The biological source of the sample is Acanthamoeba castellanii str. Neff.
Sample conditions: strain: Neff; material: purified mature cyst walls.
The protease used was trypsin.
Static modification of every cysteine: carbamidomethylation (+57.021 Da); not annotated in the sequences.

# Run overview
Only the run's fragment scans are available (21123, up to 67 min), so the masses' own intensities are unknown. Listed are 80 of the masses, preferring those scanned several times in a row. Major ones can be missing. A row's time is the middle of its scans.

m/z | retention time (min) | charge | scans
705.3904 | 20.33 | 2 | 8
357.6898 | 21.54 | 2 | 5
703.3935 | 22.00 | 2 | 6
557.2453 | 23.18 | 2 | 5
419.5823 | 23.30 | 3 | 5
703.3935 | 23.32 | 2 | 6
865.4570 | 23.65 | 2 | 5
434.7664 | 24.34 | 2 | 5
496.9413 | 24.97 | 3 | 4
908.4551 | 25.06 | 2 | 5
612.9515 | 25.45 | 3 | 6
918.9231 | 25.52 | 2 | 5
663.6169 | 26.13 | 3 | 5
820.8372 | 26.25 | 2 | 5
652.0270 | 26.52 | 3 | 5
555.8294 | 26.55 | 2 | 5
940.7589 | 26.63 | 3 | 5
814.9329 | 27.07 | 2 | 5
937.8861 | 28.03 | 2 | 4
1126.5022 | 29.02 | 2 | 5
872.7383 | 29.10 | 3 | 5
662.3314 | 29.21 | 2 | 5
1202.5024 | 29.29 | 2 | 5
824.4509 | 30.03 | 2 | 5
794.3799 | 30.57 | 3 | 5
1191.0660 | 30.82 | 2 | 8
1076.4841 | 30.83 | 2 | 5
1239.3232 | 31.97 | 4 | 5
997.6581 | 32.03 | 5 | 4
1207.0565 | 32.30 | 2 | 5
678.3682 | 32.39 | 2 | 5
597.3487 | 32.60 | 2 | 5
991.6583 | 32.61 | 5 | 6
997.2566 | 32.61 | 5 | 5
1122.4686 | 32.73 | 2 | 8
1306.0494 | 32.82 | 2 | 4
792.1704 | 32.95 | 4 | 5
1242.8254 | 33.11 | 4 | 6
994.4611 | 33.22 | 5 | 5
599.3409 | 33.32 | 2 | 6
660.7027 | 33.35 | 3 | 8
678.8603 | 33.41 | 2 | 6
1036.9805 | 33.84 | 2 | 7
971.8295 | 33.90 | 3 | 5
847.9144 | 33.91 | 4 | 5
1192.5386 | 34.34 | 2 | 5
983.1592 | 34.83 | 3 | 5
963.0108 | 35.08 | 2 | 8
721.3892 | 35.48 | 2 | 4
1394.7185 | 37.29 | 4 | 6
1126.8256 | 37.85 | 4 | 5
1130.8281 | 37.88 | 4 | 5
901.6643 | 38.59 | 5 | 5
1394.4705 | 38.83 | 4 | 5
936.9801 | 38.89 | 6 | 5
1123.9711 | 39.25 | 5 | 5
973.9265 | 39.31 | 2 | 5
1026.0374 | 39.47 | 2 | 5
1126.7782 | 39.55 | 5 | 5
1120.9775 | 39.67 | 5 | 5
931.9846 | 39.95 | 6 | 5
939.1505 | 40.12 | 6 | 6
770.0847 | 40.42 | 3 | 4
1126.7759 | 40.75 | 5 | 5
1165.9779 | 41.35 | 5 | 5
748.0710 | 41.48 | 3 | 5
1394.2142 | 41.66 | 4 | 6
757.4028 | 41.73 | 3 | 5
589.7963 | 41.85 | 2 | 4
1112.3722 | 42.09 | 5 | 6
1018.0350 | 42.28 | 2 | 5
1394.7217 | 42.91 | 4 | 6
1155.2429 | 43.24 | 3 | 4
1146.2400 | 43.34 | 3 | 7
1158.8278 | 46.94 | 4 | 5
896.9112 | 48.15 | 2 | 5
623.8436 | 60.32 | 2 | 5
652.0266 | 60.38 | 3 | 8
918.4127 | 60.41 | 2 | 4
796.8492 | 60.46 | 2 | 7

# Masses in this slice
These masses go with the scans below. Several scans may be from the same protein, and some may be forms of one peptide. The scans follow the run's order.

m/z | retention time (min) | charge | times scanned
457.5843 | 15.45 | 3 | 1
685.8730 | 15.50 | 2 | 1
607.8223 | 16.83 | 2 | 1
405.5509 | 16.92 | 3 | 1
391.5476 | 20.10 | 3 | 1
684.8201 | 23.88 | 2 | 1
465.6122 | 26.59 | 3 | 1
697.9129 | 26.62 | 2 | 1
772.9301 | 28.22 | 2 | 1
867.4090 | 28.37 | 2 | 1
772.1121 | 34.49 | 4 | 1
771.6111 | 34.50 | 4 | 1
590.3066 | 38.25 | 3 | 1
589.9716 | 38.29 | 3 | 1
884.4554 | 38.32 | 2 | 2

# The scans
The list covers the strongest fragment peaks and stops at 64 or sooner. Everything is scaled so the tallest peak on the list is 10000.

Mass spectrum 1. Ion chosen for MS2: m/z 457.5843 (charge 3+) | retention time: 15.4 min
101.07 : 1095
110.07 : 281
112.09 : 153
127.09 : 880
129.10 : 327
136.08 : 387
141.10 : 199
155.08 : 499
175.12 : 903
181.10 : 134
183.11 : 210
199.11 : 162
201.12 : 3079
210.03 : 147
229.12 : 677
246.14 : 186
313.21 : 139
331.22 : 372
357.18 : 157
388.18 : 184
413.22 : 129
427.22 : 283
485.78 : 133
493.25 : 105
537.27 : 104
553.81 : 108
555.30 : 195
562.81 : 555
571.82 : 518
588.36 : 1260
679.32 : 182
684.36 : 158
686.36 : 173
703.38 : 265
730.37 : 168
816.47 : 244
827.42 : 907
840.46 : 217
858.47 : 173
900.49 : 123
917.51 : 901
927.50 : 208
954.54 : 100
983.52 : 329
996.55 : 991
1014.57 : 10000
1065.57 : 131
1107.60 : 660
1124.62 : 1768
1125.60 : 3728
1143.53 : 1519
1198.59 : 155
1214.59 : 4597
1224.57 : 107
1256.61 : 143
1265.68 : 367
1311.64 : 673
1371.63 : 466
Peak annotations:
* 175.12 = y1
* 331.22 = y2
* 588.36 = y4
* 703.38 = y5
* 816.47 = y6
* 917.51 = y7
* 1014.57 = y8
* 571.82 = y9++
* 229.12 = b2
* 357.18 = b3
* 313.21 = y2-H2O
* 686.36 = y5-NH3
* 900.49 = y7-NH3
* 1124.62 = y9-H2O
* 1125.60 = y9-NH3
* 562.81 = y9-H2O++
* 537.27 = b5-H2O
* 201.12 = a2
* 181.10 = internal PT-H2O
* 199.11 = internal PT
* 427.22 = internal PTID
* 684.36 = internal PTIDKE
* 101.07 = Q immonium
* 112.09 = R-NH3 immonium
Possible peptides:
1. DLQPTIDKERR [99%]
From: Phosphoribosyltransferase domain-containing protein (ACA1_183300, L8HAD1)

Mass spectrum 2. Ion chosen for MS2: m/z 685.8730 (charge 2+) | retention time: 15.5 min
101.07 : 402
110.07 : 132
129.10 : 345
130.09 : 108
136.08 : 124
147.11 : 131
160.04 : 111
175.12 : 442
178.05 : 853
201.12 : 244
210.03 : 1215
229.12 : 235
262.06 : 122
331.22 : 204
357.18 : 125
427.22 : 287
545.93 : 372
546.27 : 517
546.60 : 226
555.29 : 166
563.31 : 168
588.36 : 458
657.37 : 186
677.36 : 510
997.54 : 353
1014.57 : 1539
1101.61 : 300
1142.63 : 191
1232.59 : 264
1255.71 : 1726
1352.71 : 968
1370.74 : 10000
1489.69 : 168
Same neutral mass as scan 1, at another charge and at about the same time. The peaks in common include that scan's b2, b3, y1, y2, y4 and y8.
Peak annotations:
* 175.12 = y1
* 331.22 = y2
* 588.36 = y4
* 1014.57 = y8
* 1142.63 = y9
* 1255.71 = y10
* 229.12 = b2
* 357.18 = b3
* 997.54 = y8-NH3
* 563.31 = y9-NH3++
* 201.12 = a2
* 677.36 = precursor-NH3++
* 1370.74 = precursor
* 427.22 = internal PTID
* 101.07 = Q immonium
Possible peptides:
1. DLQPTIDKERR [99%]
From: Phosphoribosyltransferase domain-containing protein (ACA1_183300, L8HAD1)

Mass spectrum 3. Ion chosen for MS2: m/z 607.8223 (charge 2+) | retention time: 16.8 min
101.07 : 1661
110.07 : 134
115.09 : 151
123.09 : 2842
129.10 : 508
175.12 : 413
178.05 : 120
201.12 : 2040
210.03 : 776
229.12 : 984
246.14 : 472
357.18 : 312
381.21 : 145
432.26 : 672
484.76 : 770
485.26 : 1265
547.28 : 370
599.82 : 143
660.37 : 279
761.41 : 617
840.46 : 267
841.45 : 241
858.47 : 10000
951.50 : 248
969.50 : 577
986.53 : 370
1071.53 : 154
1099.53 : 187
Compared with scan 1, the neutral mass is about 156.10 Da lighter. The peaks in common include that scan's b2, b3 and y1. Shifted by that mass: that scan's y4 to 432.26 (y3 here), y5 to 547.28 (y4 here), y6 to 660.37 (y5 here), y7 to 761.41 (y6 here), y8 to 858.47 (y7 here).
Peak annotations:
* 175.12 = y1
* 432.26 = y3
* 547.28 = y4
* 660.37 = y5
* 761.41 = y6
* 381.21 = y6++
* 858.47 = y7
* 986.53 = y8
* 229.12 = b2
* 357.18 = b3
* 840.46 = y7-H2O
* 841.45 = y7-NH3
* 969.50 = y8-NH3
* 484.76 = y8-H2O++
* 485.26 = y8-NH3++
* 201.12 = a2
* 101.07 = Q immonium
Possible peptides:
1. DLQPTIDKER [99%]
From: Phosphoribosyltransferase domain-containing protein (ACA1_183300, L8HAD1)

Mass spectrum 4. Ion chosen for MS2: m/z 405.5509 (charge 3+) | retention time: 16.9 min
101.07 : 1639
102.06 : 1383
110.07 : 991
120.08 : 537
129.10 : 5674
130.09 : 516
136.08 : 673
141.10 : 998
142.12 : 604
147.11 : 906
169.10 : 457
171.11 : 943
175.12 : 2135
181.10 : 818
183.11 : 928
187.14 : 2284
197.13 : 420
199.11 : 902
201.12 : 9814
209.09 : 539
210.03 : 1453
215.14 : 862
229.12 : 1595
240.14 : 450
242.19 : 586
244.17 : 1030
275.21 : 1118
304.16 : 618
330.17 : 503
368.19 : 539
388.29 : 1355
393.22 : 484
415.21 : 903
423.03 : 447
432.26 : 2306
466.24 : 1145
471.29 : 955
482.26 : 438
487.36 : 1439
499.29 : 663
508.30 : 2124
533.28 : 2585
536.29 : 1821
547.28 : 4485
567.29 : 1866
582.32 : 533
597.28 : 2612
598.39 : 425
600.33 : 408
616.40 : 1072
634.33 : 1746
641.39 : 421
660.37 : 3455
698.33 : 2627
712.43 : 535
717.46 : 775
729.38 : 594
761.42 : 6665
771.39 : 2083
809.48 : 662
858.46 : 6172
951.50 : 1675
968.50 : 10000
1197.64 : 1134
Same neutral mass as scan 3, at another charge and at about the same time. Shared peaks include scan 3's b2, y1, y3, y4, y5, y6 and y7.
Peak annotations:
* 175.12 = y1
* 304.16 = y2
* 432.26 = y3
* 547.28 = y4
* 660.37 = y5
* 761.42 = y6
* 858.46 = y7
* 229.12 = b2
* 201.12 = a2
* 171.11 = internal PT-CO
* 181.10 = internal PT-H2O
* 187.14 = internal TI-CO
* 197.13 = internal TI-H2O
* 199.11 = internal PT
* 215.14 = internal TI
* 330.17 = internal TID
* 101.07 = Q immonium
* 102.06 = E immonium
Possible peptides:
1. DLQPTIDKER [99%]
From: Phosphoribosyltransferase domain-containing protein (ACA1_183300, L8HAD1)
Probably co-isolated: KQEITEVLKK [z=3] - y1 147.11, y2 275.21, y3 388.29, y4 487.36, b4 499.29, b5 600.33, y5 616.40, b6 729.38

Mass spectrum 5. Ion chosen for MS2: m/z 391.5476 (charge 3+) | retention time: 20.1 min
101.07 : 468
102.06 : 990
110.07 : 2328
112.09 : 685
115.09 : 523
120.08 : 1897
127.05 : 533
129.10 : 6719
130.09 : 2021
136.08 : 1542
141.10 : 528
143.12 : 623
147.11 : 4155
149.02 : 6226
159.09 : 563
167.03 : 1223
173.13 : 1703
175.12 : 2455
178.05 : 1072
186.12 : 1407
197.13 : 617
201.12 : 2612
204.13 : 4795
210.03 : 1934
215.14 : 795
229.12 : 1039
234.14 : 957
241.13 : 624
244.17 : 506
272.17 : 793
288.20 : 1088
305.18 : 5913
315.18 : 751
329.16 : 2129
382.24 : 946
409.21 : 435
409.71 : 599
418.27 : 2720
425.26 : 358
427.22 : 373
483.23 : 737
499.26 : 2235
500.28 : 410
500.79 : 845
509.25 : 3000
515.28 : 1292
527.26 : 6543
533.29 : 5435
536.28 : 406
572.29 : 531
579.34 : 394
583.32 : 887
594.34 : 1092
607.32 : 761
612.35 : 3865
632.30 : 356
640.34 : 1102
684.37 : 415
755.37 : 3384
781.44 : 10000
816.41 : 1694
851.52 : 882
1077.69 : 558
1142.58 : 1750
Peak annotations:
* 147.11 = y1
* 204.13 = y2
* 305.18 = y3
* 418.27 = y4
* 533.29 = y5
* 329.16 = b3
* 527.26 = b5
* 640.34 = b6
* 755.37 = b7
* 129.10 = y1-H2O
* 130.09 = y1-NH3
* 186.12 = y2-H2O
* 201.12 = y4-NH3++
* 515.28 = y5-H2O
* 315.18 = y6-NH3++
* 509.25 = b5-H2O
* 499.26 = a5
* 612.35 = a6
* 197.13 = internal TL-H2O
* 215.14 = internal TL
* 229.12 = internal LD
* 112.09 = R-NH3 immonium
Possible peptides:
1. GDRPTLDLTGK [99%]
From: Phosphoribosyltransferase domain-containing protein (ACA1_183300, L8HAD1)

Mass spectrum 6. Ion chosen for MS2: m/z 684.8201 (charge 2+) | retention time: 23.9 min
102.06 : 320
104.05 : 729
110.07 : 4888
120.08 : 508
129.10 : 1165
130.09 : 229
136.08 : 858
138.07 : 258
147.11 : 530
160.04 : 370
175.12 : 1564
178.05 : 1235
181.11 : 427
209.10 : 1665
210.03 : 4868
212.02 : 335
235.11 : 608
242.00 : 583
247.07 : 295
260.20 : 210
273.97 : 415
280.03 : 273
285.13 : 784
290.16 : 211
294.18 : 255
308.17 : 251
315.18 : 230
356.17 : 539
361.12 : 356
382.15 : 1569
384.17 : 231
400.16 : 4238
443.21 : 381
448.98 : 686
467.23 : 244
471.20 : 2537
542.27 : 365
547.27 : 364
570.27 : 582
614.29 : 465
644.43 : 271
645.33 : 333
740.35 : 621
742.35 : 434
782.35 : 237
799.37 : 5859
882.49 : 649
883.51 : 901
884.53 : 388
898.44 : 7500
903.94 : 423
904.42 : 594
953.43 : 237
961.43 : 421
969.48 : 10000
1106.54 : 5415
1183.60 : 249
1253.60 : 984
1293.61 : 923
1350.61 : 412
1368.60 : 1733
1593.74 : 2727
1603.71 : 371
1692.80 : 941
Peak annotations:
* 175.12 = y1
* 467.23 = y3
* 614.29 = y4
* 742.35 = y5
* 799.37 = y6
* 898.44 = y7
* 969.48 = y8
* 1106.54 = y9
* 1253.60 = y10
* 400.16 = b3
* 471.20 = b4
* 570.27 = b5
* 782.35 = y6-NH3
* 382.15 = b3-H2O
* 235.11 = a2
* 443.21 = a4
* 542.27 = a5
* 181.11 = internal HA-CO
* 209.10 = internal HA
* 285.13 = internal FH
* 308.17 = internal HAV
* 356.17 = internal FHA
* 102.06 = E immonium
* 110.07 = H immonium
* 120.08 = F immonium
* 136.08 = Y immonium
Possible peptides:
1. DFHAVGQFYER [99%]
From: Phosphoribosyltransferase domain-containing protein (ACA1_183300, L8HAD1)

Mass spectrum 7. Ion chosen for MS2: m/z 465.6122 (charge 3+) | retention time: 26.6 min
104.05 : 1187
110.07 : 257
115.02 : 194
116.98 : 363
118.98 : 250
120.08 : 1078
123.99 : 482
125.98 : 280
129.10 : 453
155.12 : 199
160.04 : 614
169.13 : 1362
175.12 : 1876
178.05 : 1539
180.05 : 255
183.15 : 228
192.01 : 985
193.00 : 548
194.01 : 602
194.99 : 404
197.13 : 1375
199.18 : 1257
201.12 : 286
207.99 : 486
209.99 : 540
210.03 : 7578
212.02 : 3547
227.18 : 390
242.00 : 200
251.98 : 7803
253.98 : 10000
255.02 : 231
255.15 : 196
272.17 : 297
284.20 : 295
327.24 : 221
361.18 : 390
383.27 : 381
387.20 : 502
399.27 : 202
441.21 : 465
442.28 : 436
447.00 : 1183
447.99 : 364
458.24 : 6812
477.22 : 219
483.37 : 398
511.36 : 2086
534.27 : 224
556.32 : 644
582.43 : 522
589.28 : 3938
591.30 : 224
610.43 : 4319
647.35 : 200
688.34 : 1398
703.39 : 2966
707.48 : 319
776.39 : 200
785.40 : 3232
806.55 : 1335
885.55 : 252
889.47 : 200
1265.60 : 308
Peak annotations:
* 175.12 = y1
* 361.18 = y3
* 458.24 = y4
* 589.28 = y5
* 688.34 = y6
* 785.40 = y7
* 327.24 = b3
* 511.36 = b5
* 610.43 = b6
* 707.48 = b7
* 806.55 = b8
* 441.21 = y4-NH3
* 155.12 = b3-H2O++
* 483.37 = a5
* 582.43 = a6
* 284.20 = internal VLA
* 383.27 = internal VVLA
* 104.05 = M immonium
Possible peptides:
1. KVVLAVPVMPADR [99%]
From: Phosphoribosyltransferase domain-containing protein (ACA1_183300, L8HAD1)

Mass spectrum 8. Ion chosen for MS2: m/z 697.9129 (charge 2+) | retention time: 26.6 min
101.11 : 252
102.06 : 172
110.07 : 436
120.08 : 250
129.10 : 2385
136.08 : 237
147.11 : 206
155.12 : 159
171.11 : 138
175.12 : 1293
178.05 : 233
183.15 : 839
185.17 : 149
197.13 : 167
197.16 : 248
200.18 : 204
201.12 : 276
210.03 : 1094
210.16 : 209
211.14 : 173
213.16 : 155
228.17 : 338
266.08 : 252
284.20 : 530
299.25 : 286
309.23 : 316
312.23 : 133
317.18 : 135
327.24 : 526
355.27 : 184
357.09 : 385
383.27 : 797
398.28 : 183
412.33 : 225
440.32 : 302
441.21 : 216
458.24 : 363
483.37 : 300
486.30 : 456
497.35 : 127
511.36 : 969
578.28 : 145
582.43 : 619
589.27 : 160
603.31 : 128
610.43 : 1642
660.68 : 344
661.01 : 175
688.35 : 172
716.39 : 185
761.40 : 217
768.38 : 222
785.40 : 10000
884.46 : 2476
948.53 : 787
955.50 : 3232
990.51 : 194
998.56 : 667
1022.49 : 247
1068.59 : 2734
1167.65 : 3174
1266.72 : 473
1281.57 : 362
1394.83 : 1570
The same neutral mass as scan 7, in a different charge state and at about the same time. The peaks in common include scan 7's b3, b5, b6, y1, y4, y5, y6 and y7.
Peak annotations:
* 175.12 = y1
* 458.24 = y4
* 589.27 = y5
* 688.35 = y6
* 785.40 = y7
* 884.46 = y8
* 955.50 = y9
* 1068.59 = y10
* 1167.65 = y11
* 1266.72 = y12
* 228.17 = b2
* 327.24 = b3
* 440.32 = b4
* 511.36 = b5
* 610.43 = b6
* 441.21 = y4-NH3
* 768.38 = y7-NH3
* 210.16 = b2-H2O
* 211.14 = b2-NH3
* 309.23 = b3-H2O
* 101.11 = a1
* 200.18 = a2
* 299.25 = a3
* 483.37 = a5
* 582.43 = a6
* 171.11 = internal AV
* 185.17 = internal VL-CO
* 197.13 = internal VP
* 213.16 = internal VL
* 284.20 = internal VLA
* 312.23 = internal VVL
* 383.27 = internal VVLA
Possible peptides:
1. KVVLAVPVMPADR [99%]
From: Phosphoribosyltransferase domain-containing protein (ACA1_183300, L8HAD1)

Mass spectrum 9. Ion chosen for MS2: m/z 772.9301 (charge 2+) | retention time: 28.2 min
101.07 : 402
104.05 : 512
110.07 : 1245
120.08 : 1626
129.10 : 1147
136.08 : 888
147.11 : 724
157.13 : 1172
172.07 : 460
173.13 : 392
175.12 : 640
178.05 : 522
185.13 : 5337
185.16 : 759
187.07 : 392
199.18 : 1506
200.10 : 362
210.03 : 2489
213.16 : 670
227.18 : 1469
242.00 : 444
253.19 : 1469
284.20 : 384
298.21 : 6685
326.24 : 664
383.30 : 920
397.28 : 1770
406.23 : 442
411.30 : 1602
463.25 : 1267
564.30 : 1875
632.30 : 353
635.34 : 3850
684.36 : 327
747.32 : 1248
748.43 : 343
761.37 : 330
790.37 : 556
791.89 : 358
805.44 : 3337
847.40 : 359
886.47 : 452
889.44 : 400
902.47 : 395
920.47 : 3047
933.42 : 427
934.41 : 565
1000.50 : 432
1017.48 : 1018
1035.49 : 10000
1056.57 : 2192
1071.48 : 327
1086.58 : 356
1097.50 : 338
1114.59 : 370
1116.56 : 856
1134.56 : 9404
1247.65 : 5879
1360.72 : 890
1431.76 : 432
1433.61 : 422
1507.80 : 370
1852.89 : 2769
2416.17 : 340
Peak annotations:
* 147.11 = y1
* 406.23 = y4
* 463.25 = y5
* 564.30 = y6
* 635.34 = y7
* 805.44 = y9
* 920.47 = y10
* 1035.49 = y11
* 1134.56 = y12
* 1247.65 = y13
* 1360.72 = y14
* 1431.76 = y15
* 185.13 = b2
* 298.21 = b3
* 411.30 = b4
* 129.10 = y1-H2O
* 902.47 = y10-H2O
* 1017.48 = y11-H2O
* 1116.56 = y12-H2O
* 157.13 = a2
* 383.30 = a4
* 185.16 = internal LV-CO
* 199.18 = internal IL-CO
* 213.16 = internal LV
* 227.18 = internal IL
* 326.24 = internal ILV
* 397.28 = internal AILV
Possible peptides:
1. IAILVDDGIATGSTAK [99%]
From: Phosphoribosyltransferase domain-containing protein (ACA1_183300, L8HAD1)

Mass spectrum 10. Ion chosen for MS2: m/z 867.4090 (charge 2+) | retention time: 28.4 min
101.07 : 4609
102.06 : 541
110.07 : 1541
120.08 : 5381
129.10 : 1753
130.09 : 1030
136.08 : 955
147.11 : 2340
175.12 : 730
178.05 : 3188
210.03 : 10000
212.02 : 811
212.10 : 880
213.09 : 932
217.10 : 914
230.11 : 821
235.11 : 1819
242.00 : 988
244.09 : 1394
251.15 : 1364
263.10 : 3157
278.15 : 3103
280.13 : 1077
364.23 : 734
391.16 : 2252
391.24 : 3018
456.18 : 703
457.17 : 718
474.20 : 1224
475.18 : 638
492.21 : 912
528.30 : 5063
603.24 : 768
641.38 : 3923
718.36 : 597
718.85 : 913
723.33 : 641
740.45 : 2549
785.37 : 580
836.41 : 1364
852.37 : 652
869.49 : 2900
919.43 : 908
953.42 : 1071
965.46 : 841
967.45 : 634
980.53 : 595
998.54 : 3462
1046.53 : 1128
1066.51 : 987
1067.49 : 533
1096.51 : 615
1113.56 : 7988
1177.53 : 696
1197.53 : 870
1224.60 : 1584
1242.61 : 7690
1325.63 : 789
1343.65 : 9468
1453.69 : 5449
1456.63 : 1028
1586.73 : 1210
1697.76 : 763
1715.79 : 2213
Peak annotations:
* 147.11 = y1
* 278.15 = y2
* 391.24 = y3
* 528.30 = y4
* 641.38 = y5
* 740.45 = y6
* 869.49 = y7
* 998.54 = y8
* 1113.56 = y9
* 1242.61 = y10
* 1343.65 = y11
* 1586.73 = y13
* 263.10 = b2
* 391.16 = b3
* 492.21 = b4
* 129.10 = y1-H2O
* 130.09 = y1-NH3
* 980.53 = y8-H2O
* 1224.60 = y10-H2O
* 1453.69 = y12-H2O
* 785.37 = y13-NH3++
* 474.20 = b4-H2O
* 475.18 = b4-NH3
* 603.24 = b5-H2O
* 235.11 = a2
* 212.10 = internal QT-H2O
* 230.11 = internal QT
* 244.09 = internal DQ
* 251.15 = internal LH
* 364.23 = internal LHL
* 101.07 = Q immonium
* 102.06 = E immonium
* 110.07 = H immonium
* 120.08 = F immonium
Possible peptides:
1. FDQTEDEEVLHLMK [99%]
From: Phosphoribosyltransferase domain-containing protein (ACA1_183300, L8HAD1)

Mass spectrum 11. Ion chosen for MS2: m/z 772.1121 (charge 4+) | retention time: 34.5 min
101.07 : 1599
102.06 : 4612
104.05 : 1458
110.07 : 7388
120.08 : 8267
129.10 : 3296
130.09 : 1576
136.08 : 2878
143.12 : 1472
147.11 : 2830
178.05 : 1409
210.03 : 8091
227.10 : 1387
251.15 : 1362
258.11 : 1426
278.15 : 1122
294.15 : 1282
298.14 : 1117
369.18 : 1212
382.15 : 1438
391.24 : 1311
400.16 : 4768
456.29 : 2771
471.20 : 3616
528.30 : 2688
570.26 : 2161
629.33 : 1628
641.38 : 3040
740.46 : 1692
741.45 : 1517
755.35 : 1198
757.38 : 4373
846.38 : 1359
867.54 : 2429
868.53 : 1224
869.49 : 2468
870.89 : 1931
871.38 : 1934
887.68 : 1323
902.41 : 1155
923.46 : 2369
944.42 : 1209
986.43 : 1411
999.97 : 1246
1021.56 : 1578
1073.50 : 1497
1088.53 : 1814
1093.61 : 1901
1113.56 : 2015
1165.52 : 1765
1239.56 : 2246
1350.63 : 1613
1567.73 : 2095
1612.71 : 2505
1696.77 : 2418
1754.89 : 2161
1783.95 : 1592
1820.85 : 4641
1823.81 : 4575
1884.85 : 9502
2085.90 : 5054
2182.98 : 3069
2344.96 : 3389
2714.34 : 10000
Peak annotations:
* 147.11 = y1
* 278.15 = y2
* 391.24 = y3
* 528.30 = y4
* 641.38 = y5
* 740.46 = y6
* 869.49 = y7
* 1113.56 = y9
* 400.16 = b3
* 471.20 = b4
* 570.26 = b5
* 755.35 = b7
* 902.41 = b8
* 1350.63 = b11
* 1612.71 = b13
* 870.89 = b14++
* 2085.90 = b17
* 129.10 = y1-H2O
* 130.09 = y1-NH3
* 382.15 = b3-H2O
* 227.10 = b4-H2O++
* 369.18 = b7-H2O++
* 1823.81 = b15-H2O
* 251.15 = internal LH
* 101.07 = Q immonium
* 102.06 = E immonium
* 104.05 = M immonium
* 110.07 = H immonium
* 120.08 = F immonium
* 136.08 = Y immonium
Possible peptides:
1. DFHAVGQFYERFDQTEDEEVLHLMK with an M+2 precursor [98%]
From: Phosphoribosyltransferase domain-containing protein (ACA1_183300, L8HAD1)

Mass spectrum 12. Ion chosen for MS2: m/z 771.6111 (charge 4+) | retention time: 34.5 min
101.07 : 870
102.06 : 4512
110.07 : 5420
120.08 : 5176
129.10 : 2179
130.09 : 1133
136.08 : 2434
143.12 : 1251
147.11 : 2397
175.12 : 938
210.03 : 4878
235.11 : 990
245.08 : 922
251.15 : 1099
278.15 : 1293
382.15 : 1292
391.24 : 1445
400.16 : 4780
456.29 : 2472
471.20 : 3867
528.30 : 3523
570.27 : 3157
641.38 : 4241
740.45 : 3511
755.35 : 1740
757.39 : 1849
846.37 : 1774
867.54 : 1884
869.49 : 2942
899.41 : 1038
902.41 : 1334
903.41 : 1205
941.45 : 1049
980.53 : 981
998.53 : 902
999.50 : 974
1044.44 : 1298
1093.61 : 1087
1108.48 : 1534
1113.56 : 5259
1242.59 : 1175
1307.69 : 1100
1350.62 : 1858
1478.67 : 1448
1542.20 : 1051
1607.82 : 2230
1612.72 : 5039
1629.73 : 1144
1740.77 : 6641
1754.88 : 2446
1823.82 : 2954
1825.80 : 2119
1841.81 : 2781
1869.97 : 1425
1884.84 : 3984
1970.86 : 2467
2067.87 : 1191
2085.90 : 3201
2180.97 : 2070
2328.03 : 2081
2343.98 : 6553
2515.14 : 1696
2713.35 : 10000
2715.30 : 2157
Against scan 10, this peptide measures about 1349.61 Da heavier. The peaks in common include scan 10's y3, y4, y5, y6, y7, y8, y9 and y10. Shifted by that mass: scan 10's b2 to 1612.72 (b13 here), b3 to 1740.77 (b14 here), b4 to 1841.81 (b15 here).
Peak annotations:
* 147.11 = y1
* 278.15 = y2
* 391.24 = y3
* 528.30 = y4
* 641.38 = y5
* 740.45 = y6
* 869.49 = y7
* 998.53 = y8
* 1113.56 = y9
* 1242.59 = y10
* 400.16 = b3
* 471.20 = b4
* 570.27 = b5
* 755.35 = b7
* 902.41 = b8
* 1350.62 = b11
* 1612.72 = b13
* 1740.77 = b14
* 1841.81 = b15
* 1970.86 = b16
* 2085.90 = b17
* 2343.98 = b19
* 129.10 = y1-H2O
* 130.09 = y1-NH3
* 980.53 = y8-H2O
* 382.15 = b3-H2O
* 1823.82 = b15-H2O
* 2067.87 = b17-H2O
* 235.11 = a2
* 245.08 = internal ED
* 251.15 = internal LH
* 101.07 = Q immonium
* 102.06 = E immonium
* 110.07 = H immonium
* 120.08 = F immonium
* 136.08 = Y immonium
Possible peptides:
1. DFHAVGQFYERFDQTEDEEVLHLMK [99%]
From: Phosphoribosyltransferase domain-containing protein (ACA1_183300, L8HAD1)

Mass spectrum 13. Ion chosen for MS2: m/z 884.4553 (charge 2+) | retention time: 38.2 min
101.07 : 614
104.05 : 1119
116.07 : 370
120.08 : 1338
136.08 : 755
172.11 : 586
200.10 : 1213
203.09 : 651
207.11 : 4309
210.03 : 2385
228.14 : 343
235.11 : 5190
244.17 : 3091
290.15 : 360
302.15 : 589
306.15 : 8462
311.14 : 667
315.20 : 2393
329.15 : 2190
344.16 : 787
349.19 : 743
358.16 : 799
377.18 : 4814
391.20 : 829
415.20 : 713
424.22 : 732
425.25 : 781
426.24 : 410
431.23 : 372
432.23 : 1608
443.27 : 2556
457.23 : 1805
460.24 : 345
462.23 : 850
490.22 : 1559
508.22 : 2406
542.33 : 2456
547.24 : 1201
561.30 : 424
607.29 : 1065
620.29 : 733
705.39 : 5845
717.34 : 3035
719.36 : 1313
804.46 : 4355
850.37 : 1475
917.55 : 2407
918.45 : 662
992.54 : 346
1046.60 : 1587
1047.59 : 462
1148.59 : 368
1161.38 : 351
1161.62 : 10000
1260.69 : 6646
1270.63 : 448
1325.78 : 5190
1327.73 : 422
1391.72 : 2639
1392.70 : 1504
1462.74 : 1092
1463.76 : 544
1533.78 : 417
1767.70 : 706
Peak annotations:
* 244.17 = y2
* 315.20 = y3
* 443.27 = y4
* 542.33 = y5
* 705.39 = y6
* 804.46 = y7
* 917.55 = y8
* 1161.62 = y10
* 1260.69 = y11
* 1391.72 = y12
* 235.11 = b2
* 306.15 = b3
* 377.18 = b4
* 508.22 = b5
* 607.29 = b6
* 425.25 = y4-H2O
* 426.24 = y4-NH3
* 490.22 = b5-H2O
* 207.11 = a2
* 349.19 = a4
* 172.11 = internal QA-CO
* 200.10 = internal QA
* 203.09 = internal AM
* 228.14 = internal VQ
* 290.15 = internal FAA
* 302.15 = internal AMV
* 358.16 = internal DEL
* 391.20 = internal YVQ
* 457.23 = internal VDEL
* 462.23 = internal YVQA
* 101.07 = Q immonium
* 104.05 = M immonium
* 120.08 = F immonium
* 136.08 = Y immonium
Possible peptides:
1. SFAAMVDELVYVQAPK [99%]
From: Phosphoribosyltransferase domain-containing protein (ACA1_183300, L8HAD1)

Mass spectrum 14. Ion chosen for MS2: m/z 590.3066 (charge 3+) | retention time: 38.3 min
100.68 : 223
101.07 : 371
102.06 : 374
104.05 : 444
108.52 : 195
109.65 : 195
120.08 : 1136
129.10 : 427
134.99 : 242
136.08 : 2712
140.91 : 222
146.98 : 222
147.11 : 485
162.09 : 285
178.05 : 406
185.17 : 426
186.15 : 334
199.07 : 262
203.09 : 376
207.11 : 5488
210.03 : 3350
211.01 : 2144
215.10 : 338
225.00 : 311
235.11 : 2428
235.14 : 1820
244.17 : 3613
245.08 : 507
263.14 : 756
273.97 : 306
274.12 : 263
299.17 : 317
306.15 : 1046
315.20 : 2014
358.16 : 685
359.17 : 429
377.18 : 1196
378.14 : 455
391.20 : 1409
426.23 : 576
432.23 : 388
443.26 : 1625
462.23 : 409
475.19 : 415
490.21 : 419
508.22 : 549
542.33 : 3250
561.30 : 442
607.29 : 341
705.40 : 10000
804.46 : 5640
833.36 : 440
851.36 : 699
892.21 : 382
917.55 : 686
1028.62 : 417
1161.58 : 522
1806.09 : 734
Peak annotations:
* 147.11 = y1
* 244.17 = y2
* 315.20 = y3
* 443.26 = y4
* 542.33 = y5
* 705.40 = y6
* 804.46 = y7
* 917.55 = y8
* 235.11 = b2
* 306.15 = b3
* 377.18 = b4
* 508.22 = b5
* 607.29 = b6
* 851.36 = b8
* 129.10 = y1-H2O
* 426.23 = y4-NH3
* 359.17 = b4-H2O
* 490.21 = b5-H2O
* 833.36 = b8-H2O
* 207.11 = a2
* 203.09 = internal AM
* 215.10 = internal VD
* 235.14 = internal VY-CO
* 245.08 = internal DE
* 263.14 = internal VY
* 274.12 = internal AAM
* 299.17 = internal VQA
* 358.16 = internal DEL
* 391.20 = internal YVQ
* 475.19 = internal MVDE
* 101.07 = Q immonium
* 102.06 = E immonium
* 104.05 = M immonium
* 120.08 = F immonium
* 136.08 = Y immonium
Possible peptides:
1. SFAAMVDELVYVQAPK with an M+1 precursor [99%]
From: Phosphoribosyltransferase domain-containing protein (ACA1_183300, L8HAD1)

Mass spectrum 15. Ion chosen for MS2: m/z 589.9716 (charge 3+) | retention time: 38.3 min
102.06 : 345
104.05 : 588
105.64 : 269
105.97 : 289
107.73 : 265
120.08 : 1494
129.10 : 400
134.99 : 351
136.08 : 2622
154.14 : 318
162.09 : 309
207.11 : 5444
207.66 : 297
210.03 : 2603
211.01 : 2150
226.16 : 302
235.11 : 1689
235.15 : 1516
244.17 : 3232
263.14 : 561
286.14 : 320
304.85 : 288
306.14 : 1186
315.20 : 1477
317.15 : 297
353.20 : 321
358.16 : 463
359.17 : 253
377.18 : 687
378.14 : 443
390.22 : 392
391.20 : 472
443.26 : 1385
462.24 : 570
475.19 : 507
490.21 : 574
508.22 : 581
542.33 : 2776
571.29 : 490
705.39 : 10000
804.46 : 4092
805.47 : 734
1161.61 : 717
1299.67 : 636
The same neutral mass as scan 13, at another charge and at about the same time. Shared peaks include that scan's b5, y2, y3, y4, y5, y6, y7 and y10.
Peak annotations:
* 244.17 = y2
* 315.20 = y3
* 443.26 = y4
* 542.33 = y5
* 705.39 = y6
* 353.20 = y6++
* 804.46 = y7
* 1161.61 = y10
* 235.11 = b2
* 306.14 = b3
* 377.18 = b4
* 508.22 = b5
* 129.10 = y1-H2O
* 226.16 = y2-H2O
* 359.17 = b4-H2O
* 490.21 = b5-H2O
* 207.11 = a2
* 358.16 = internal DEL
* 391.20 = internal YVQ
* 462.24 = internal YVQA
* 475.19 = internal MVDE
* 102.06 = E immonium
* 104.05 = M immonium
* 120.08 = F immonium
* 136.08 = Y immonium
Possible peptides:
1. SFAAMVDELVYVQAPK [99%]
From: Phosphoribosyltransferase domain-containing protein (ACA1_183300, L8HAD1)

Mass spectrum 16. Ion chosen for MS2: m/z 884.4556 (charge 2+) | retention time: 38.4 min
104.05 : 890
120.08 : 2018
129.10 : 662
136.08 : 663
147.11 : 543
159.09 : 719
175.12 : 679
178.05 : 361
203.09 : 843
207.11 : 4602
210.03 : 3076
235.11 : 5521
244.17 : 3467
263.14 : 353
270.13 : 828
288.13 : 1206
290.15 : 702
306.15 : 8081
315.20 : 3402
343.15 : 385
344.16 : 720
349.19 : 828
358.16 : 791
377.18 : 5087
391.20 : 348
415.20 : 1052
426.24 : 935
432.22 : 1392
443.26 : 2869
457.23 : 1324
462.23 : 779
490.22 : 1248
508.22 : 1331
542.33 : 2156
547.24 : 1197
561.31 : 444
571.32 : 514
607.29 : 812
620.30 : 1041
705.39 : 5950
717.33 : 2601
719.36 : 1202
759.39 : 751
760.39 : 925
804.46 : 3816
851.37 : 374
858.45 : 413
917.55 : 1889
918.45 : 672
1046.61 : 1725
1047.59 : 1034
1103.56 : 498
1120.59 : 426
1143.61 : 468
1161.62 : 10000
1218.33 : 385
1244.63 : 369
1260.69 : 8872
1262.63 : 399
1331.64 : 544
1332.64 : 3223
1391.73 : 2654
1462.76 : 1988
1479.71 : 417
The same precursor as scan 13 and at about the same time. Shared peaks include that scan's y4, y5, y6, y7, y8, y10, y11 and y12.
Peak annotations:
* 147.11 = y1
* 244.17 = y2
* 315.20 = y3
* 443.26 = y4
* 542.33 = y5
* 705.39 = y6
* 804.46 = y7
* 917.55 = y8
* 1161.62 = y10
* 1260.69 = y11
* 1391.73 = y12
* 1462.76 = y13
* 235.11 = b2
* 306.15 = b3
* 377.18 = b4
* 508.22 = b5
* 607.29 = b6
* 851.37 = b8
* 129.10 = y1-H2O
* 426.24 = y4-NH3
* 1143.61 = y10-H2O
* 288.13 = b3-H2O
* 490.22 = b5-H2O
* 207.11 = a2
* 349.19 = a4
* 203.09 = internal AM
* 263.14 = internal VY
* 290.15 = internal FAA
* 358.16 = internal DEL
* 457.23 = internal VDEL
* 104.05 = M immonium
* 120.08 = F immonium
* 136.08 = Y immonium
Possible peptides:
1. SFAAMVDELVYVQAPK [99%]
From: Phosphoribosyltransferase domain-containing protein (ACA1_183300, L8HAD1)

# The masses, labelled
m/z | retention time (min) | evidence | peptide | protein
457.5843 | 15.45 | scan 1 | DLQPTIDKERR | Phosphoribosyltransferase domain-containing protein (L8HAD1)
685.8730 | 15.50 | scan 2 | DLQPTIDKERR | Phosphoribosyltransferase domain-containing protein (L8HAD1)
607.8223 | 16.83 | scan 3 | DLQPTIDKER | Phosphoribosyltransferase domain-containing protein (L8HAD1)
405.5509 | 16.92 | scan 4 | DLQPTIDKER | Phosphoribosyltransferase domain-containing protein (L8HAD1)
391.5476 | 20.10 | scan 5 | GDRPTLDLTGK | Phosphoribosyltransferase domain-containing protein (L8HAD1)
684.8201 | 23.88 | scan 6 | DFHAVGQFYER | Phosphoribosyltransferase domain-containing protein (L8HAD1)
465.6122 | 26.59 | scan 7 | KVVLAVPVMPADR | Phosphoribosyltransferase domain-containing protein (L8HAD1)
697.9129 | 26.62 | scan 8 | KVVLAVPVMPADR | Phosphoribosyltransferase domain-containing protein (L8HAD1)
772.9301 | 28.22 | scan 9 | IAILVDDGIATGSTAK | Phosphoribosyltransferase domain-containing protein (L8HAD1)
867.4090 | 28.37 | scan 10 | FDQTEDEEVLHLMK | Phosphoribosyltransferase domain-containing protein (L8HAD1)
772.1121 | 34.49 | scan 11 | DFHAVGQFYERFDQTEDEEVLHLMK with an M+2 precursor | Phosphoribosyltransferase domain-containing protein (L8HAD1)
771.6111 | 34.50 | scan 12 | DFHAVGQFYERFDQTEDEEVLHLMK | Phosphoribosyltransferase domain-containing protein (L8HAD1)
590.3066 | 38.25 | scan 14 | SFAAMVDELVYVQAPK with an M+1 precursor | Phosphoribosyltransferase domain-containing protein (L8HAD1)
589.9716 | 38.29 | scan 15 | SFAAMVDELVYVQAPK | Phosphoribosyltransferase domain-containing protein (L8HAD1)
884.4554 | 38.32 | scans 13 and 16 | SFAAMVDELVYVQAPK | Phosphoribosyltransferase domain-containing protein (L8HAD1)

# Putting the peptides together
- Scans 1, 2, 3, 4, 5, 6, 7, 8, 9, 10, 11, 12, 13, 14, 15 and 16: 9 peptides of Phosphoribosyltransferase domain-containing protein (ACA1_183300, L8HAD1). These scans cover residues 100-110, 121-147, 160-172 and 175-215 of its 246 residues.